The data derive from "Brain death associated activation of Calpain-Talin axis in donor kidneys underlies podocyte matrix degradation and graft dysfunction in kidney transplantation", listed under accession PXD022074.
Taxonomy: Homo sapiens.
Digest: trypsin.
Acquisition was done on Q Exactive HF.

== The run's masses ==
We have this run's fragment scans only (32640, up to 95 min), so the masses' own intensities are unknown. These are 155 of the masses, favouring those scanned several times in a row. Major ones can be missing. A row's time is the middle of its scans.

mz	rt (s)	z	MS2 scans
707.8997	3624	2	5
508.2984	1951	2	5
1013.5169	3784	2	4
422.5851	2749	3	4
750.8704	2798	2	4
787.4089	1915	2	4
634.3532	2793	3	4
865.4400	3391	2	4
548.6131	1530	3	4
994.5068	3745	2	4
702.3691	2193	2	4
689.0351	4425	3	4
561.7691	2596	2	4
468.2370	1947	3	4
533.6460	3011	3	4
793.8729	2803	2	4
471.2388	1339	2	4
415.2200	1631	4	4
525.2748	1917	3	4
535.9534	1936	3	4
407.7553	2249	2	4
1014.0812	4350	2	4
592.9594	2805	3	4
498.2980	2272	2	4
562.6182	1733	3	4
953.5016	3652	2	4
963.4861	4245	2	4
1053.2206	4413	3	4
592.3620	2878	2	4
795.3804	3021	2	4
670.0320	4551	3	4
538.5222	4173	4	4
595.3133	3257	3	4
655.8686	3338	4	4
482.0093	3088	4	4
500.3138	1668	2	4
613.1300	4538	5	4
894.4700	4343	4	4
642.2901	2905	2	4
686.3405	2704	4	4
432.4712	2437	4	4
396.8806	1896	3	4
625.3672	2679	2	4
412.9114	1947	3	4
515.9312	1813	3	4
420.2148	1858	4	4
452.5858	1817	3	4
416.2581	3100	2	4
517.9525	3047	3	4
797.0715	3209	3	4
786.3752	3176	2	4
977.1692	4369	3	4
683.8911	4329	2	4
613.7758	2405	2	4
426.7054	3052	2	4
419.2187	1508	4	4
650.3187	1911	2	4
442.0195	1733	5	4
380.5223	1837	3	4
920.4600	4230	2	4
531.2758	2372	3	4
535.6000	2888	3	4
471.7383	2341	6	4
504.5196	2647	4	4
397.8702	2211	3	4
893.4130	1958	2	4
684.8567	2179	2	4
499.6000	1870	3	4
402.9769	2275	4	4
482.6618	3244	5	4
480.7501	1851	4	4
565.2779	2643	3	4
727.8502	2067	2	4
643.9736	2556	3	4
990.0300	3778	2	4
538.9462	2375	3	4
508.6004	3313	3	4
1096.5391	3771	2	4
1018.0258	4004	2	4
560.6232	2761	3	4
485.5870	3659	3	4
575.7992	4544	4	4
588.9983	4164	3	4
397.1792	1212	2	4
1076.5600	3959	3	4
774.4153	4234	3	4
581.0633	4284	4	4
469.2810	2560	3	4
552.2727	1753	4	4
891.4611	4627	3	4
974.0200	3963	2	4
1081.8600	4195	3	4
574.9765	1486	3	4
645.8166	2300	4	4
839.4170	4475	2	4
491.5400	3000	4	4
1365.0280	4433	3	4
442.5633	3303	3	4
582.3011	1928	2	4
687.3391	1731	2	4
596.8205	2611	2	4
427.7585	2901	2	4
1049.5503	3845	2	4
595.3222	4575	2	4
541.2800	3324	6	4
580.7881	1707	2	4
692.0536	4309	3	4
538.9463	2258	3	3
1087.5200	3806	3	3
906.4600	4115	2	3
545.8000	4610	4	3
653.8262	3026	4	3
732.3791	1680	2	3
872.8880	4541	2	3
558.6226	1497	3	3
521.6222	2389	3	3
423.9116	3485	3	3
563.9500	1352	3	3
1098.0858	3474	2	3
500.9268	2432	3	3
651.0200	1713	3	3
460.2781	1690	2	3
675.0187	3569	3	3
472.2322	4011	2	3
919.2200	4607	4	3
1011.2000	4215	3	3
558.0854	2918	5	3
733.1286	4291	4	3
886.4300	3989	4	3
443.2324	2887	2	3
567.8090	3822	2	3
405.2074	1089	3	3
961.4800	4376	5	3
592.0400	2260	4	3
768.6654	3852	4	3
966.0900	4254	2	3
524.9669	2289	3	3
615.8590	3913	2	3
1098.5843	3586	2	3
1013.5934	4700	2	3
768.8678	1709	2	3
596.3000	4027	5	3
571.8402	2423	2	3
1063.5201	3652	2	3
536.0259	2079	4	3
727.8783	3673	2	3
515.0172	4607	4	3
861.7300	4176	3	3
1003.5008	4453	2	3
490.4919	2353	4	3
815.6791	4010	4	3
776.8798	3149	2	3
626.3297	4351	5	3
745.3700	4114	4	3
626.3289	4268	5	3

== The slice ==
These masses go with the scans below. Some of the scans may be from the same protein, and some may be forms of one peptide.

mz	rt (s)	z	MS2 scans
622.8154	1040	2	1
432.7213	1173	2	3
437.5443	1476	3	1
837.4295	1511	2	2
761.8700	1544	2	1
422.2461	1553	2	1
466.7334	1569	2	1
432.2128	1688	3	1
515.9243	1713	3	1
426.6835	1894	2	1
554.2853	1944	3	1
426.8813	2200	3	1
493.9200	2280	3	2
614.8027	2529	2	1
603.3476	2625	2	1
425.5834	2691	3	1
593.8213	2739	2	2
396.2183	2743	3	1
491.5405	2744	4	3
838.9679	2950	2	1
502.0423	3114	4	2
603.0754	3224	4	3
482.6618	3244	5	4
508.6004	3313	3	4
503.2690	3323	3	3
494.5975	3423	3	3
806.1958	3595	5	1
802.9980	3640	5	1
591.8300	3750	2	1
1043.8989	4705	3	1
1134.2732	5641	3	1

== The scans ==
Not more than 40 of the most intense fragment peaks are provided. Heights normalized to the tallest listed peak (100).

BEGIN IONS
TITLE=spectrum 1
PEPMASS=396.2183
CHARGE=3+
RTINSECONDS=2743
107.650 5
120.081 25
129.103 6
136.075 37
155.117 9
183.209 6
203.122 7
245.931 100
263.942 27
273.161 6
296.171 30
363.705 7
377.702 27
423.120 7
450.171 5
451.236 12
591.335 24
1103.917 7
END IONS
Explained peaks: 591.335 [b5] | 296.171 [b5++] | 377.702 [b6++] | 451.236 [b7++] | 120.081 [Imm-F] | 136.075 [Imm-Y]
Peptide call: SRLPHYFPVA [0.90]

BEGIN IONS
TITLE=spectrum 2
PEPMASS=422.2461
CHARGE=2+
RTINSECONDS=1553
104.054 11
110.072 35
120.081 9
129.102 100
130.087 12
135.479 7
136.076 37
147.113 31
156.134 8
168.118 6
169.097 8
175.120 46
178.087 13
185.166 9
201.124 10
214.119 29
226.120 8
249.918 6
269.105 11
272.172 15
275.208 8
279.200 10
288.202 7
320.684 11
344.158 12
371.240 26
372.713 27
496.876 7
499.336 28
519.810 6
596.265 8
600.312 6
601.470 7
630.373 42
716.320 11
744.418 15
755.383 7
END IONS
Explained peaks: 175.120 [y1] | 272.172 [y2] | 371.240 [y3] | 499.336 [y4] | 630.373 [y5] | 744.418 [y6] | 372.713 [y6++] | 214.119 [b2] | 104.054 [Imm-M]
Peptide call: VNMKVPR [0.99]

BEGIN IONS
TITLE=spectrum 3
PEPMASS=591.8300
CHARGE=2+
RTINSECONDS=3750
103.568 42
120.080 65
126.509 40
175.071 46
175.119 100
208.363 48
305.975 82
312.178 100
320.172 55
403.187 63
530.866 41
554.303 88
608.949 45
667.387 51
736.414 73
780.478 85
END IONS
Explained peaks: 175.119 [y1] | 312.178 [y2] | 554.303 [y4] | 667.387 [y5] | 780.478 [y6] | 175.071 [b2] | 403.187 [b4]
Peptide call: SSLDLLLEHR [0.99]

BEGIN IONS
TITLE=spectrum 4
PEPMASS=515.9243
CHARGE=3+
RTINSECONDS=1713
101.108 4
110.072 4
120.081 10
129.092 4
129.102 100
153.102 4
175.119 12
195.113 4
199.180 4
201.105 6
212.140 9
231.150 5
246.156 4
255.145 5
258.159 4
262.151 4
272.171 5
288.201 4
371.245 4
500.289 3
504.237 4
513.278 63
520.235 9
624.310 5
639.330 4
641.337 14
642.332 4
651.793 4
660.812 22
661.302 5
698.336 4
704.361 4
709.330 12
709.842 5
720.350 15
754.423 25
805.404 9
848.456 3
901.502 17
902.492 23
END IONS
Explained peaks: 175.119 [y1] | 262.151 [y2] | 520.235 [y4] | 720.350 [y6] | 848.456 [y7] | 660.812 [y11++] | 709.330 [y12++] | 651.793 [y11-H2O++] | 153.102 [b3-H2O++] | 101.108 [a1]
Peptide call: KPPMDEKSLEESR [0.98]

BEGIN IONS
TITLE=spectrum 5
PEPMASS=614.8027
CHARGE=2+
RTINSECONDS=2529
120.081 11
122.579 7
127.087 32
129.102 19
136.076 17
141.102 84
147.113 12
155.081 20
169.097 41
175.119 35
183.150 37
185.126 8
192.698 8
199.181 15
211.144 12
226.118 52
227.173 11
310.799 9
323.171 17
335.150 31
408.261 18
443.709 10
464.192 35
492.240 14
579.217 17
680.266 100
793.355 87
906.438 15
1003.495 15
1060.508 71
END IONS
Explained peaks: 175.119 [y1] | 335.150 [y2] | 464.192 [y3] | 579.217 [y4] | 680.266 [y5] | 793.355 [y6] | 906.438 [y7] | 1003.495 [y8] | 1060.508 [y9] | 169.097 [b2] | 226.118 [b3] | 323.171 [b4] | 141.102 [a2] | 127.087 [GP-CO internal] | 155.081 [GP internal] | 183.150 [PL-CO internal] | 199.181 [LL-CO internal] | 211.144 [PL internal] | 227.173 [LL internal]
Peptide call: [+26.0157]-AAGPLLTDEC[+57.0215]R [0.85] / another sequence or form [0.15]

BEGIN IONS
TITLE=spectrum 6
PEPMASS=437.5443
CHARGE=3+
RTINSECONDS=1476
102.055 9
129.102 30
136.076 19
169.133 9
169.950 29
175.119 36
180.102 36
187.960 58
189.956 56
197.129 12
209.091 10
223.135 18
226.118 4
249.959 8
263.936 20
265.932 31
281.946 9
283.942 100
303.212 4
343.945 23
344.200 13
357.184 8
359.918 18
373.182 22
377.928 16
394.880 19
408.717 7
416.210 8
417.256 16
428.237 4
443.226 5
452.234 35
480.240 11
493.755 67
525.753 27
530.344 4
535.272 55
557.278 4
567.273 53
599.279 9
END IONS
Explained peaks: 175.119 [y1] | 223.135 [y3++] | 344.200 [y5++] | 408.717 [y6++] | 452.234 [y7++] | 525.753 [y8++] | 599.279 [y9++] | 428.237 [y3-NH3] | 557.278 [y4-NH3] | 443.226 [y7-H2O++] | 493.755 [y8-CH4SO++] | 567.273 [y9-CH4SO++] | 197.129 [b2-CH4SO] | 416.210 [parent-CH4SO+++] | 102.055 [Imm-E]
Peptide call: LM[+15.9949]M[+15.9949]SELENRR [0.99]

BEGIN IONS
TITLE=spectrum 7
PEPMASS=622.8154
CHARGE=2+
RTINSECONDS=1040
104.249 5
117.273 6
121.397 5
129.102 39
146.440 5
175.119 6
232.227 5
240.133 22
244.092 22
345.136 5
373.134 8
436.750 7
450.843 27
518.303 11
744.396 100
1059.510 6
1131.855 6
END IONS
Explained peaks: 175.119 [y1] | 518.303 [y4] | 744.396 [y6] | 436.750 [y7++] | 244.092 [b3] | 373.134 [b4]
Peptide call: AGDEKPEKSQR [0.99]

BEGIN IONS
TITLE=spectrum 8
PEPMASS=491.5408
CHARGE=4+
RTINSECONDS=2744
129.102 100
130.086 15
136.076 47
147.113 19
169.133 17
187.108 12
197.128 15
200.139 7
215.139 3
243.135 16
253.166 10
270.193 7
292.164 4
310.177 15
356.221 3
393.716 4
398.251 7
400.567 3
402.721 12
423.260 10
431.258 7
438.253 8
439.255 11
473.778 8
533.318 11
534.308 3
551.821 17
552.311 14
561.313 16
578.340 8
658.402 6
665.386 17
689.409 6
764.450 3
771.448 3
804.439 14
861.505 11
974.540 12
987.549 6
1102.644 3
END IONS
Explained peaks: 147.113 [y1] | 310.177 [y2] | 423.260 [y3] | 665.386 [y5] | 764.450 [y6] | 861.505 [y7] | 431.258 [y7++] | 270.193 [b2] | 398.251 [b3] | 561.313 [b4] | 689.409 [b5] | 804.439 [b6] | 402.721 [b6++] | 974.540 [b8] | 1102.644 [b9] | 551.821 [b9++] | 400.567 [b10+++] | 129.102 [y1-H2O] | 130.086 [y1-NH3] | 292.164 [y2-H2O] | 253.166 [b2-NH3] | 393.716 [b6-H2O++] | 533.318 [a4] | 169.133 [PV-CO internal] | 197.128 [PV internal] | 200.139 [AK internal] | 215.139 [IE-CO internal] | 243.135 [IE internal] | 439.255 [PVIE internal] | 136.076 [Imm-Y]
Peptide call: LRQYKDVAKPVIELYK [0.99]

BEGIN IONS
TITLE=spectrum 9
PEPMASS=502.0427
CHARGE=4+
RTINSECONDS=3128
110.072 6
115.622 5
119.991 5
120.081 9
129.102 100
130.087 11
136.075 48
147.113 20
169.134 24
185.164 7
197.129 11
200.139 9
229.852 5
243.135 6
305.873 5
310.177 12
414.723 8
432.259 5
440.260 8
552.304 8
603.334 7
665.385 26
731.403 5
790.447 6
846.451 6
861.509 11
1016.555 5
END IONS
Relative to scan 8, the neutral mass is about 42.01 Da heavier. Shared peaks include scan 8's y1, y2, y5 and y7. Shifted by that mass: scan 8's b3 to 440.260, b6 to 846.451, b8 to 1016.555.
Explained peaks: 147.113 [y1] | 310.177 [y2] | 552.304 [y4] | 665.385 [y5] | 861.509 [y7] | 440.260 [b3] | 846.451 [b6] | 1016.555 [b8] | 129.102 [y1-H2O] | 130.087 [y1-NH3] | 414.723 [b6-H2O++] | 169.134 [PV-CO internal] | 197.129 [PV internal] | 200.139 [AK internal] | 243.135 [IE internal] | 136.075 [Imm-Y]
Peptide call: [+42.0106]-LRQYKDVAKPVIELYK [0.85] / another sequence or form [0.15]

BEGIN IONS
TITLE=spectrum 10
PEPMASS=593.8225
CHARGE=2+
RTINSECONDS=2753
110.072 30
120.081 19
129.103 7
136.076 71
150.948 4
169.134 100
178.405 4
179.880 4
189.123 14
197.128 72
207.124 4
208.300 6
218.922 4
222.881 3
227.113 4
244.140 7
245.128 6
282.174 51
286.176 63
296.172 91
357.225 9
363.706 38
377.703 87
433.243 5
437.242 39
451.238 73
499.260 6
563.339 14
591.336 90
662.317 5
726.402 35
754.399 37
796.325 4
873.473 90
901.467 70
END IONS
The same neutral mass as scan 1, at another charge and at about the same time. The peaks in common include scan 1's b5, b5++, b6++ and b7++.
Explained peaks: 189.123 [y2] | 286.176 [y3] | 433.243 [y4] | 244.140 [b2] | 357.225 [b3] | 591.336 [b5] | 296.172 [b5++] | 754.399 [b6] | 377.703 [b6++] | 901.467 [b7] | 451.238 [b7++] | 227.113 [b2-NH3] | 563.339 [a5] | 726.402 [a6] | 873.473 [a7] | 169.134 [PV-CO internal] | 197.128 [PV internal] | 245.128 [FP internal] | 110.072 [Imm-H] | 120.081 [Imm-F] | 136.076 [Imm-Y]
Peptide call: SRLPHYFPVA [0.99]

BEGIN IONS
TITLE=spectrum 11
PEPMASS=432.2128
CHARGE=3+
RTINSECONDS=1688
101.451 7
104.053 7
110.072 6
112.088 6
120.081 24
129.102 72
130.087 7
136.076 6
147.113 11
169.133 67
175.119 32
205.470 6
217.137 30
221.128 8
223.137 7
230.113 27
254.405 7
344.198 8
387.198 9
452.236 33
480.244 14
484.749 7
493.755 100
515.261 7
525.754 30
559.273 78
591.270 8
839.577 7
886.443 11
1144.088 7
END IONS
Compared with scan 6, the neutral mass is about 15.99 Da lighter. Shared peaks include scan 6's y1, y3++, y5++, y7++ and y8++. Moved by the same mass, divided by the ion's charge: that scan's y9++ to 591.270.
Explained peaks: 175.119 [y1] | 223.137 [y3++] | 344.198 [y5++] | 452.236 [y7++] | 525.754 [y8++] | 591.270 [y9++] | 886.443 [y7-NH3] | 493.755 [y8-CH4SO++] | 559.273 [y9-CH4SO++] | 217.137 [a2] | 104.053 [Imm-M] | 112.088 [Imm-R-NH3]
Peptide call: LMM[+15.9949]SELENRR [0.98]

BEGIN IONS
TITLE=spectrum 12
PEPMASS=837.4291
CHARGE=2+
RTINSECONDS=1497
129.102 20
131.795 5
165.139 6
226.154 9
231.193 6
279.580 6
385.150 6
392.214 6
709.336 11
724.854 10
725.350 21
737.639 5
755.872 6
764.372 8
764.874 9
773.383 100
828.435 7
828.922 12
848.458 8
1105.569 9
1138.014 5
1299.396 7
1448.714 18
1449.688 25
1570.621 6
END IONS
Compared with scan 4, this peptide measures about 128.09 Da heavier. Shifted by that mass, divided by the ion's charge: that scan's y6 to 848.458 (y7 here), y11++ to 724.854 (y12++ here), y12++ to 773.383 (y13++ here).
Explained peaks: 848.458 [y7] | 1105.569 [y9] | 1448.714 [y12] | 724.854 [y12++] | 773.383 [y13++] | 226.154 [b2] | 764.372 [b13++] | 129.102 [y1-H2O] | 764.874 [y13-NH3++] | 755.872 [b13-NH3++] | 828.435 [parent-H2O++] | 828.922 [parent-NH3++]
Peptide call: KPPMDEKSLEESRK [0.90]

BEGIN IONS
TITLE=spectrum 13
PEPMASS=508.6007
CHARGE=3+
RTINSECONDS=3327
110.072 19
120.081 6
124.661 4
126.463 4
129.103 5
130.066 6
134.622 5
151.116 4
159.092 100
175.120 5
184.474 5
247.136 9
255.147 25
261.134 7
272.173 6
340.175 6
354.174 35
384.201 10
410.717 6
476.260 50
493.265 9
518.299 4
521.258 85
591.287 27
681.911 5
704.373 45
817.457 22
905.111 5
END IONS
Explained peaks: 175.120 [y1] | 272.173 [y2] | 476.260 [y4] | 591.287 [y5] | 704.373 [y6] | 817.457 [y7] | 384.201 [b3] | 521.258 [b4] | 261.134 [b4++] | 354.174 [b5++] | 410.717 [b6++] | 255.147 [y2-NH3] | 493.265 [y8-H2O++] | 110.072 [Imm-H] | 120.081 [Imm-F] | 159.092 [Imm-W]
Peptide call: [+42.0106]-RGQHWLLDGFPR [0.85] / another sequence or form [0.15]

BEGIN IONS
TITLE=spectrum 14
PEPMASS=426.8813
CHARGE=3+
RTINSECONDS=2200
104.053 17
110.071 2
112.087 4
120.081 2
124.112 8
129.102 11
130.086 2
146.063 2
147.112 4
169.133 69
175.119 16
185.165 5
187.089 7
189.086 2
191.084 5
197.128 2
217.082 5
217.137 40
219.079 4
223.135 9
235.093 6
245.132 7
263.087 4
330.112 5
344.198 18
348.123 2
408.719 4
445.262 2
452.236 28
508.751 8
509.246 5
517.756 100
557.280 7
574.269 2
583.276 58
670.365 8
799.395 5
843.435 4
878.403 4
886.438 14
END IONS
Relative to scan 11, this peptide measures about 15.99 Da lighter. Shared peaks include that scan's y1, y3++, y5++ and y7++. Moved by the same mass, divided by the ion's charge: scan 11's y8++ to 517.756, y9++ to 583.276.
Explained peaks: 175.119 [y1] | 445.262 [y3] | 223.135 [y3++] | 344.198 [y5++] | 408.719 [y6++] | 452.236 [y7++] | 517.756 [y8++] | 583.276 [y9++] | 245.132 [b2] | 557.280 [y4-NH3] | 670.365 [y5-NH3] | 886.438 [y7-NH3] | 508.751 [y8-H2O++] | 509.246 [y8-NH3++] | 574.269 [y9-H2O++] | 217.137 [a2] | 189.086 [SE-CO internal] | 191.084 [MS-CO internal] | 217.082 [SE internal] | 219.079 [MS internal] | 235.093 [MM-CO internal] | 263.087 [MM internal] | 330.112 [MSE-H2O internal] | 348.123 [MSE internal] | 104.053 [Imm-M] | 112.087 [Imm-R-NH3]
Peptide call: LMMSELENRR [0.99]

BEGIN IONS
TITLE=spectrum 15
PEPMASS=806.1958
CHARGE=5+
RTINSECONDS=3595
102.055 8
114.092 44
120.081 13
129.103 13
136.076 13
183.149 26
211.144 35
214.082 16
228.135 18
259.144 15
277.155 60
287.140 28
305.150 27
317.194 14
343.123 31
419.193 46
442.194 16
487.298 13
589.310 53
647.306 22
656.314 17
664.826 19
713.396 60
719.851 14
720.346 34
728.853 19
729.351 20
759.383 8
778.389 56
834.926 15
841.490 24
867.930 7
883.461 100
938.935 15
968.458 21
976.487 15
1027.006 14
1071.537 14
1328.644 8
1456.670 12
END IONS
Explained peaks: 317.194 [y3] | 487.298 [y5] | 713.396 [y7] | 841.490 [y8] | 1071.537 [y10] | 1328.644 [y12] | 664.826 [y12++] | 728.853 [y13++] | 778.389 [y14++] | 834.926 [y15++] | 883.461 [y16++] | 589.310 [y16+++] | 976.487 [y18++] | 1027.006 [y19++] | 305.150 [b2] | 419.193 [b3] | 647.306 [b5] | 656.314 [y12-NH3++] | 719.851 [y13-H2O++] | 720.346 [y13-NH3++] | 287.140 [b2-H2O] | 729.351 [b12-H2O++] | 114.092 [a1] | 277.155 [a2] | 183.149 [PL-CO internal] | 211.144 [PL internal] | 228.135 [NL internal] | 102.055 [Imm-E] | 120.081 [Imm-F] | 136.076 [Imm-Y]
Peptide call: [+42.0106]-VYNLDFNPPHVHGIDDVTGEPLVQQEDDKPEAVAAR [0.40] / another sequence or form [0.60]

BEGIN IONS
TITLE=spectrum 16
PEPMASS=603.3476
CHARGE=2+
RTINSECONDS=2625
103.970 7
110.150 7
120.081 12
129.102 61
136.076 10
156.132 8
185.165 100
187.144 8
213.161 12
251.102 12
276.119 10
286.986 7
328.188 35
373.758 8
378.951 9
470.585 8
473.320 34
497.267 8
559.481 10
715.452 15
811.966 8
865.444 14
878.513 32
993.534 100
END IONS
Explained peaks: 473.320 [y4] | 715.452 [y6] | 878.513 [y7] | 993.534 [y8] | 497.267 [y8++] | 213.161 [b2] | 328.188 [b3] | 129.102 [y1-H2O] | 185.165 [a2] | 136.076 [Imm-Y]
Peptide call: LVDYLEGIRK [0.90]

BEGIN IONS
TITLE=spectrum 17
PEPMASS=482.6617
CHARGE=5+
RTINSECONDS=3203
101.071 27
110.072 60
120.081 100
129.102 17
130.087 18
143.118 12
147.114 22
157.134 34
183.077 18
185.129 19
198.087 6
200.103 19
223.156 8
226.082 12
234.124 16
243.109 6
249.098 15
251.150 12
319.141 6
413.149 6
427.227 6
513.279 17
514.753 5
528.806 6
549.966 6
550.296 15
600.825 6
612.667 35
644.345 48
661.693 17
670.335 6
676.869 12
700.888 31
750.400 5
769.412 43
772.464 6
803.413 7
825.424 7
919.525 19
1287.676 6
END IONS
Explained peaks: 147.114 [y1] | 772.464 [y6] | 919.525 [y7] | 528.806 [y8++] | 600.825 [y10++] | 1287.676 [y11] | 644.345 [y11++] | 700.888 [y12++] | 769.412 [y13++] | 513.279 [y13+++] | 612.667 [y16+++] | 661.693 [y17+++] | 185.129 [b2] | 427.227 [b4] | 129.102 [y1-H2O] | 130.087 [y1-NH3] | 157.134 [a2] | 200.103 [AQ internal] | 223.156 [HL-CO internal] | 243.109 [QN internal] | 251.150 [HL internal] | 319.141 [NFG internal] | 101.071 [Imm-Q] | 110.072 [Imm-H] | 120.081 [Imm-F]
Peptide call: IAQNFGLQHLSSGHFLRENIK [0.99]

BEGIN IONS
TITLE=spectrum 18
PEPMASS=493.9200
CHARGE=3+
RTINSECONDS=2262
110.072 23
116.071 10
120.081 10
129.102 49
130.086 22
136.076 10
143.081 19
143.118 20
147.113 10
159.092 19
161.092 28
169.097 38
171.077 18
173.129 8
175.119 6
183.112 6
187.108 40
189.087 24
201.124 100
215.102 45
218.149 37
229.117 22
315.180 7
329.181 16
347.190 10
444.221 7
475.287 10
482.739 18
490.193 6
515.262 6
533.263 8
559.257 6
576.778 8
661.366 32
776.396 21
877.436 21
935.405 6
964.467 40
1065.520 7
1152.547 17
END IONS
Explained peaks: 147.113 [y1] | 218.149 [y2] | 347.190 [y3] | 475.287 [y4] | 661.366 [y5] | 776.396 [y6] | 877.436 [y7] | 964.467 [y8] | 482.739 [y8++] | 1065.520 [y9] | 533.263 [y9++] | 1152.547 [y10] | 576.778 [y10++] | 215.102 [b2] | 129.102 [y1-H2O] | 130.086 [y1-NH3] | 201.124 [y2-NH3] | 329.181 [y3-H2O] | 187.108 [a2] | 161.092 [ST-CO internal] | 171.077 [ST-H2O internal] | 189.087 [ST internal] | 229.117 [DL internal] | 315.180 [WK internal] | 444.221 [WKE internal] | 490.193 [STDW internal] | 515.262 [WKEA internal] | 159.092 [Imm-W]
Peptide call: VDLSTSTDWKEAK [0.90]

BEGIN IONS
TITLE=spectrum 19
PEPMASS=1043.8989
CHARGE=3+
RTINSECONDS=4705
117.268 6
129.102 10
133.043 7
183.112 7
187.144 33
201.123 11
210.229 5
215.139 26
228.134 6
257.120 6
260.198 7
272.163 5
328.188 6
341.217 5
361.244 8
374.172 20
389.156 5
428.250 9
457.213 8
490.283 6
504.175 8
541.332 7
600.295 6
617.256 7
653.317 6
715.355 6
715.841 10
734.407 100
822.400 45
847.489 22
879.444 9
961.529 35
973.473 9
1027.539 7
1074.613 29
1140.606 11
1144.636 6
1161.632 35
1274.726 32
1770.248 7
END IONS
Explained peaks: 260.198 [y2] | 361.244 [y3] | 490.283 [y4] | 734.407 [y6] | 847.489 [y7] | 961.529 [y8] | 1074.613 [y9] | 1161.632 [y10] | 1274.726 [y11] | 215.139 [b2] | 272.163 [b3] | 600.295 [b6] | 1027.539 [b10] | 1140.606 [b11] | 715.355 [b13++] | 822.400 [b15++] | 129.102 [y1-H2O] | 1144.636 [y10-NH3] | 653.317 [b7-H2O] | 187.144 [a2] | 183.112 [IS-H2O internal] | 201.123 [IS internal] | 228.134 [LN internal] | 328.188 [VDL internal] | 341.217 [LNI internal] | 374.172 [PFE internal] | 428.250 [ALDK internal] | 504.175 [C[+57.0215]EVD internal] | 133.043 [Imm-C(cam)]
Peptide call: TLGQAEALDKIC[+57.0215]EVDLVISLNIPFETLK [0.99]

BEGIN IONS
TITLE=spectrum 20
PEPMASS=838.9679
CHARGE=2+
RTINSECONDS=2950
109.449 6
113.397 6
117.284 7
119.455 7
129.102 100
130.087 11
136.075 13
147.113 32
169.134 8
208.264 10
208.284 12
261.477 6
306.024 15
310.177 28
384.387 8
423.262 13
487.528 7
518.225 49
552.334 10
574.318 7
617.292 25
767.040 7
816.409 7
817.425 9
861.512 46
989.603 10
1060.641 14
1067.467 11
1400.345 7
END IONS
Against scan 8, the neutral mass is about 286.21 Da lighter. Recurring here: scan 8's y1, y2, y3 and y7. Moved by the same mass: scan 8's b6 to 518.225 (b4 here).
Explained peaks: 147.113 [y1] | 310.177 [y2] | 423.262 [y3] | 861.512 [y7] | 989.603 [y8] | 1060.641 [y9] | 518.225 [b4] | 617.292 [b5] | 129.102 [y1-H2O] | 130.087 [y1-NH3] | 136.075 [Imm-Y]
Peptide call: [-17.0265]-QYKDVAKPVIELYK [0.99]

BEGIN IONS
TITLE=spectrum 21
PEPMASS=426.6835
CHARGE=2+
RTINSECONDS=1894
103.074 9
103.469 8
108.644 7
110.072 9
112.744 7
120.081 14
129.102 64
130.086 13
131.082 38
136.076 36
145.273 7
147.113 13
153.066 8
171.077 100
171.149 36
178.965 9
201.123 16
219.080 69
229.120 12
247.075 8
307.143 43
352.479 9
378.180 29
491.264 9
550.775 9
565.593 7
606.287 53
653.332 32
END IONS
Explained peaks: 147.113 [y1] | 307.143 [y2] | 378.180 [y3] | 491.264 [y4] | 606.287 [y5] | 247.075 [b2] | 129.102 [y1-H2O] | 130.086 [y1-NH3] | 219.080 [a2]
Peptide call: DMDLAC[+57.0215]K [0.99]

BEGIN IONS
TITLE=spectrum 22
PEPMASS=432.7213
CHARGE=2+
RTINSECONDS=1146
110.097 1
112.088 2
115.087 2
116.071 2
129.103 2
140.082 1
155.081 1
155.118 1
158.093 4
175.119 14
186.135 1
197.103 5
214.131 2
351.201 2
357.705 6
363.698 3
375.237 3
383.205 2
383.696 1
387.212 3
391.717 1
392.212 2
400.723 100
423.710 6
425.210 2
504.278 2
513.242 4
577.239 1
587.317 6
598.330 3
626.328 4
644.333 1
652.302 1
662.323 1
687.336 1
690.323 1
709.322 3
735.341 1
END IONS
Explained peaks: 175.119 [y1] | 375.237 [y3] | 504.278 [y4] | 214.131 [b2] | 577.239 [b5] | 690.323 [b6] | 158.093 [y1-NH3] | 587.317 [y5-CH4SO] | 197.103 [b2-NH3] | 513.242 [b5-CH4SO] | 626.328 [b6-CH4SO] | 186.135 [a2] | 400.723 [parent-CH4SO++] | 423.710 [parent-H2O++] | 112.088 [Imm-R-NH3]
Peptide call: GRM[+15.9949]ESIR [0.99]

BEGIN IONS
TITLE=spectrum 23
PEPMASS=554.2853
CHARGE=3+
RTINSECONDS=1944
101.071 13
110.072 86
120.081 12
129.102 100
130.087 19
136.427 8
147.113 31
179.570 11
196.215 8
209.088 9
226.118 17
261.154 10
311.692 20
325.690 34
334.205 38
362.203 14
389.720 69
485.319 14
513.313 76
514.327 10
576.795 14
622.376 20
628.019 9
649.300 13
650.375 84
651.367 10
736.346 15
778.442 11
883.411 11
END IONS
Explained peaks: 147.113 [y1] | 261.154 [y2] | 362.203 [y3] | 736.346 [y7] | 883.411 [y8] | 513.313 [b5] | 650.375 [b6] | 325.690 [b6++] | 778.442 [b7] | 389.720 [b7++] | 129.102 [y1-H2O] | 130.087 [y1-NH3] | 576.795 [b11-H2O++] | 485.319 [a5] | 622.376 [a6] | 101.071 [Imm-Q] | 110.072 [Imm-H] | 120.081 [Imm-F]
Peptide call: SRGVLHQFSGTETNK [0.99]

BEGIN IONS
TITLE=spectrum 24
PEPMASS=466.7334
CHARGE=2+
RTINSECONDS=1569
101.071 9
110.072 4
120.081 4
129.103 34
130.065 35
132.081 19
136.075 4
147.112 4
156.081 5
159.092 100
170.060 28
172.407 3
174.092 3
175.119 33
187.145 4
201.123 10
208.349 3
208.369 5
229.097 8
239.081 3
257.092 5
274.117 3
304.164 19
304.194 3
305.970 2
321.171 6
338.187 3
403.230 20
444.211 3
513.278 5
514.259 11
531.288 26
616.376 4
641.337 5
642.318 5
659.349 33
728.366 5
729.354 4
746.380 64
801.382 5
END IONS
Explained peaks: 175.119 [y1] | 304.164 [y2] | 403.230 [y3] | 531.288 [y4] | 659.349 [y5] | 746.380 [y6] | 274.117 [b2] | 513.278 [y4-H2O] | 514.259 [y4-NH3] | 641.337 [y5-H2O] | 642.318 [y5-NH3] | 321.171 [y5-H2O++] | 728.366 [y6-H2O] | 729.354 [y6-NH3] | 101.071 [Imm-Q] | 159.092 [Imm-W]
Peptide call: WSQQVER [0.99]

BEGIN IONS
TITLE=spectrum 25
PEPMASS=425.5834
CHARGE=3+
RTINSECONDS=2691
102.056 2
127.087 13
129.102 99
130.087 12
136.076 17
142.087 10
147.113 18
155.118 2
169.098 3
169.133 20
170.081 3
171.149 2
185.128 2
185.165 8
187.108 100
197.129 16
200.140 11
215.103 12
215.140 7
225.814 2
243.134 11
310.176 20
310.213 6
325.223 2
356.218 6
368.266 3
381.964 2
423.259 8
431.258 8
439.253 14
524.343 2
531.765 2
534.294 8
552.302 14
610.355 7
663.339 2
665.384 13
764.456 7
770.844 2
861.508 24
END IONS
Against scan 8, the neutral mass is about 688.41 Da lighter. Recurring here: that scan's y1, y2, y3, y5, y6, y7 and y7++.
Explained peaks: 147.113 [y1] | 310.176 [y2] | 423.259 [y3] | 552.302 [y4] | 665.384 [y5] | 764.456 [y6] | 861.508 [y7] | 431.258 [y7++] | 215.103 [b2] | 610.355 [b6] | 129.102 [y1-H2O] | 130.087 [y1-NH3] | 534.294 [y4-H2O] | 187.108 [a2] | 169.133 [PV-CO internal] | 197.129 [PV internal] | 200.140 [AK internal] | 215.140 [IE-CO internal] | 243.134 [IE internal] | 310.213 [PVI internal] | 325.223 [KPV internal] | 356.218 [IEL internal] | 439.253 [PVIE internal] | 102.056 [Imm-E] | 136.076 [Imm-Y]
Peptide call: DVAKPVIELYK [0.99]

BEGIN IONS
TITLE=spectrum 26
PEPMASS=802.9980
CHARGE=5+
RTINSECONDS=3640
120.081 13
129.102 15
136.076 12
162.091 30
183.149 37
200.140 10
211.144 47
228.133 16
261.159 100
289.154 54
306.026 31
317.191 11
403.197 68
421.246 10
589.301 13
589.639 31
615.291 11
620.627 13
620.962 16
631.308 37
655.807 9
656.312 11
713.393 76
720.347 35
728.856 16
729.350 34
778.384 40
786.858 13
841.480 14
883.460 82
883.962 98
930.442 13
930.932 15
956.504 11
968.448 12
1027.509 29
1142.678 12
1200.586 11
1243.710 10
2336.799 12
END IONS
Explained peaks: 317.191 [y3] | 713.393 [y7] | 841.480 [y8] | 421.246 [y8++] | 956.504 [y9] | 1200.586 [y11] | 728.856 [y13++] | 883.460 [y16++] | 589.301 [y16+++] | 289.154 [b2] | 403.197 [b3] | 631.308 [b5] | 778.384 [b6] | 930.442 [b16++] | 620.627 [b16+++] | 656.312 [y12-NH3++] | 720.347 [y13-NH3++] | 261.159 [a2] | 183.149 [PL-CO internal] | 200.140 [NL-CO internal] | 211.144 [PL internal] | 228.133 [NL internal] | 120.081 [Imm-F] | 136.076 [Imm-Y] | 620.962 [b16+++ 13C] | 883.962 [y16++ 13C]
Peptide call: [+26.0157]-VYNLDFNPPHVHGIDDVTGEPLVQQEDDKPEAVAAR [0.40] / another sequence or form [0.60]

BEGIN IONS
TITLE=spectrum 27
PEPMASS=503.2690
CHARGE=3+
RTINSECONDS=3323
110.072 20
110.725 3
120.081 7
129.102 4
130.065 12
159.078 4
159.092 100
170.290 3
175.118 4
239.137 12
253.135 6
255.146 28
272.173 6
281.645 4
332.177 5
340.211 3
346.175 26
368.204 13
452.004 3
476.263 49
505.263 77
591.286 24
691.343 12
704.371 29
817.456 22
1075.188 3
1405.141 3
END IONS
Compared with scan 13, this peptide measures about 16.00 Da lighter. The peaks in common include scan 13's y1, y2, y4, y5, y6 and y7. Shifted by that mass, divided by the ion's charge: scan 13's b3 to 368.204, b4 to 505.263, b4++ to 253.135, b5++ to 346.175.
Explained peaks: 175.118 [y1] | 272.173 [y2] | 476.263 [y4] | 591.286 [y5] | 704.371 [y6] | 817.456 [y7] | 368.204 [b3] | 505.263 [b4] | 253.135 [b4++] | 691.343 [b5] | 346.175 [b5++] | 255.146 [y2-NH3] | 340.211 [a3] | 110.072 [Imm-H] | 120.081 [Imm-F] | 159.092 [Imm-W]
Peptide call: [+26.0157]-RGQHWLLDGFPR [0.85] / another sequence or form [0.15]

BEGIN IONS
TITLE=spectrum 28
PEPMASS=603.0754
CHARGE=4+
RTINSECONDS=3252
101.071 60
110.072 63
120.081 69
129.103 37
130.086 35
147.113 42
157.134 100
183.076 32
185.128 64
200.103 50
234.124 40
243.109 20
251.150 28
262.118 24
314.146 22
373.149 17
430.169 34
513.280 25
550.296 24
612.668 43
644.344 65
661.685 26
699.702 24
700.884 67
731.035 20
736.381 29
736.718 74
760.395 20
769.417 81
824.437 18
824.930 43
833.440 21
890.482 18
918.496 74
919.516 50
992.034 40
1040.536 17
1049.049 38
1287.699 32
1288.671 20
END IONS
The same neutral mass as scan 17, in a different charge state. Shared peaks include scan 17's b2, y1, y11++, y12++, y13++, y13+++, y16+++ and y17+++.
Explained peaks: 147.113 [y1] | 644.344 [y11++] | 700.884 [y12++] | 769.417 [y13++] | 513.280 [y13+++] | 833.440 [y14++] | 918.496 [y16++] | 612.668 [y16+++] | 992.034 [y17++] | 661.685 [y17+++] | 1049.049 [y18++] | 699.702 [y18+++] | 185.128 [b2] | 129.103 [y1-H2O] | 130.086 [y1-NH3] | 824.437 [y14-H2O++] | 824.930 [y14-NH3++] | 1040.536 [y18-NH3++] | 157.134 [a2] | 200.103 [AQ internal] | 234.124 [NF-CO internal] | 243.109 [QN internal] | 251.150 [HL internal] | 262.118 [NF internal] | 314.146 [AQN internal] | 101.071 [Imm-Q] | 110.072 [Imm-H] | 120.081 [Imm-F]
Peptide call: IAQNFGLQHLSSGHFLRENIK [0.90]

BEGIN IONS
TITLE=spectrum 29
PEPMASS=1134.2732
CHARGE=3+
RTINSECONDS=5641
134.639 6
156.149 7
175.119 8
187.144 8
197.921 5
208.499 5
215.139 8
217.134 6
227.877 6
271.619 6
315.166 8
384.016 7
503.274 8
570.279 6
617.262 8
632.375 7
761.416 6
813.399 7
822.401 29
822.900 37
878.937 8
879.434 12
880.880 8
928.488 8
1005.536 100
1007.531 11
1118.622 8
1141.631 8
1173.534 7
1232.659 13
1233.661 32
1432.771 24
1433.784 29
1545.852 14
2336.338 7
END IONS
Against scan 19, the neutral mass is about 271.12 Da heavier. Shared peaks include that scan's b2 and b15++. Moved by the same mass: that scan's y3 to 632.375 (y5 here), y4 to 761.416 (y6 here), y6 to 1005.536 (y8 here), y7 to 1118.622 (y9 here), y8 to 1232.659 (y10 here).
Explained peaks: 175.119 [y1] | 632.375 [y5] | 761.416 [y6] | 1005.536 [y8] | 503.274 [y8++] | 1118.622 [y9] | 1232.659 [y10] | 1432.771 [y12] | 1545.852 [y13] | 215.139 [b2] | 822.401 [b15++] | 878.937 [b16++] | 928.488 [b17++] | 813.399 [b15-H2O++] | 187.144 [a2] | 315.166 [SLN internal] | 822.900 [b15++ 13C] | 879.434 [b16++ 13C] | 1433.784 [y12 13C]
Peptide call: TLGQAEALDKIC[+57.0215]EVDLVISLNIPFETLKDR [0.90]

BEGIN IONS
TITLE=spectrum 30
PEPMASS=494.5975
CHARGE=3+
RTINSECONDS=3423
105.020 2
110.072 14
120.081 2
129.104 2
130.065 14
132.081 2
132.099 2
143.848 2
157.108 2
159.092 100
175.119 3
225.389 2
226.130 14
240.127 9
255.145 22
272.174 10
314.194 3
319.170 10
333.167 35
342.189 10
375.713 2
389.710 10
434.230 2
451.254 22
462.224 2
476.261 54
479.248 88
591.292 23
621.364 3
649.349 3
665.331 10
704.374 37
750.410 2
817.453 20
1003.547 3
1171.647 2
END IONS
Compared with scan 27, the neutral mass is about 26.01 Da lighter. The peaks in common include that scan's y1, y2, y4, y5, y6 and y7. Moved by the same mass, divided by the ion's charge: scan 27's b3 to 342.189, b4 to 479.248, b4++ to 240.127, b5 to 665.331, b5++ to 333.167.
Explained peaks: 175.119 [y1] | 272.174 [y2] | 476.261 [y4] | 591.292 [y5] | 704.374 [y6] | 817.453 [y7] | 1003.547 [y8] | 342.189 [b3] | 479.248 [b4] | 240.127 [b4++] | 665.331 [b5] | 333.167 [b5++] | 389.710 [b6++] | 157.108 [y1-H2O] | 255.145 [y2-NH3] | 462.224 [b4-NH3] | 314.194 [a3] | 451.254 [a4] | 110.072 [Imm-H] | 120.081 [Imm-F] | 159.092 [Imm-W]
Peptide call: RGQHWLLDGFPR [0.99]

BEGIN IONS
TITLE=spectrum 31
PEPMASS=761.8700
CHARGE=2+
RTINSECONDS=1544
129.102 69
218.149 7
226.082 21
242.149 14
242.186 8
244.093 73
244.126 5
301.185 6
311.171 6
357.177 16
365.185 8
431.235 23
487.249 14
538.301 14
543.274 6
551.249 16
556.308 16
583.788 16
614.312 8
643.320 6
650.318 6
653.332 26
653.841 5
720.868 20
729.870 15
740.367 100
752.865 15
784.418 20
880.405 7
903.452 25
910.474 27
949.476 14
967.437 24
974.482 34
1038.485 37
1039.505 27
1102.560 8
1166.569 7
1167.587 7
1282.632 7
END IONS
Explained peaks: 218.149 [y2] | 365.185 [y3] | 551.249 [y5] | 650.318 [y6] | 880.405 [y8] | 967.437 [y9] | 1038.485 [y10] | 1166.569 [y11] | 583.788 [y11++] | 244.093 [b2] | 357.177 [b3] | 556.308 [b5] | 129.102 [y1-H2O] | 301.185 [y3-CH4SO] | 487.249 [y5-CH4SO] | 974.482 [y10-CH4SO] | 226.082 [b2-H2O] | 538.301 [b5-H2O] | 729.870 [parent-CH4SO++] | 752.865 [parent-H2O++]
Peptide call: ENIKASTEVGEM[+15.9949]AK [0.90]

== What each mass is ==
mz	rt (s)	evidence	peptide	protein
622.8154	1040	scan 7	AGDEKPEKSQR	PCNP
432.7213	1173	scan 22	GRM[+15.9949]ESIR	GSTA2
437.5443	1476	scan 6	LM[+15.9949]M[+15.9949]SELENRR	AK4
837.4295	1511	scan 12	KPPMDEKSLEESRK	GSTA2
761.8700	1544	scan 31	ENIKASTEVGEM[+15.9949]AK	AK4
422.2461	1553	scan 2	VNMKVPR	TMEM41B
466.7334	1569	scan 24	WSQQVER	TMEM41B
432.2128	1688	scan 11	LMM[+15.9949]SELENRR	AK4
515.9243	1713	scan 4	KPPMDEKSLEESR	GSTA2
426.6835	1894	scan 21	DMDLAC[+57.0215]K	COA7
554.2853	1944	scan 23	SRGVLHQFSGTETNK	AK4
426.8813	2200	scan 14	LMMSELENRR	AK4
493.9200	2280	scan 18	VDLSTSTDWKEAK	MACROD1
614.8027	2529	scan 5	[+26.0157]-AAGPLLTDEC[+57.0215]R	MACROD1
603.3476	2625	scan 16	LVDYLEGIRK	COA7
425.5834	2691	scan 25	DVAKPVIELYK	AK4
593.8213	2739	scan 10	SRLPHYFPVA	MACROD1
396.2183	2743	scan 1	SRLPHYFPVA	MACROD1
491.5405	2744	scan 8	LRQYKDVAKPVIELYK	AK4
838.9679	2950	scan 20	[-17.0265]-QYKDVAKPVIELYK	AK4
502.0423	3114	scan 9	[+42.0106]-LRQYKDVAKPVIELYK	AK4
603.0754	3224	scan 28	IAQNFGLQHLSSGHFLRENIK	AK4
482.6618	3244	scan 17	IAQNFGLQHLSSGHFLRENIK	AK4
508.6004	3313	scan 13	[+42.0106]-RGQHWLLDGFPR	AK4
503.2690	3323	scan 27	[+26.0157]-RGQHWLLDGFPR	AK4
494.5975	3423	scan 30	RGQHWLLDGFPR	AK4
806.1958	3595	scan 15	[+42.0106]-VYNLDFNPPHVHGIDDVTGEPLVQQEDDKPEAVAAR (only a guess)	AK4, if the peptide is right
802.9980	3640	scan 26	[+26.0157]-VYNLDFNPPHVHGIDDVTGEPLVQQEDDKPEAVAAR (only a guess)	AK4, if the peptide is right
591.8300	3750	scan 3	SSLDLLLEHR	MACROD1
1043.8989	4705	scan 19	TLGQAEALDKIC[+57.0215]EVDLVISLNIPFETLK	AK4
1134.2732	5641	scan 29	TLGQAEALDKIC[+57.0215]EVDLVISLNIPFETLKDR	AK4

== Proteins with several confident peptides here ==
- Scans 1, 3, 5, 10 and 18: 4 peptides of ADP-ribose glycohydrolase MACROD1 (MACROD1, Q9BQ69). These scans cover residues 87-99, 190-200, 249-258 and 316-325 of its 325 residues.
- Scans 2 and 24: 2 peptides of Transmembrane protein 41B (TMEM41B, Q5BJD5). These scans cover residues 84-90 and 186-192 of its 291 residues.
- Scans 4, 12 and 22: 3 peptides of Glutathione S-transferase A2 (GSTA2, P09210). These scans cover residues 14-20 and 205-218 of its 222 residues.
- Scans 6, 8, 9, 11, 13, 14, 17, 19, 20, 23, 25, 27, 28, 29, 30 and 31: 10 peptides of Adenylate kinase 4, mitochondrial (AK4, P27144). These scans cover residues 25-55, 72-122 and 171-201 of its 223 residues. Scans 15 and 26 may belong here too.
- Scans 16 and 21: 2 peptides of Cytochrome c oxidase assembly factor 7 (COA7, Q96BR5). These scans cover residues 40-49 and 167-173 of its 231 residues.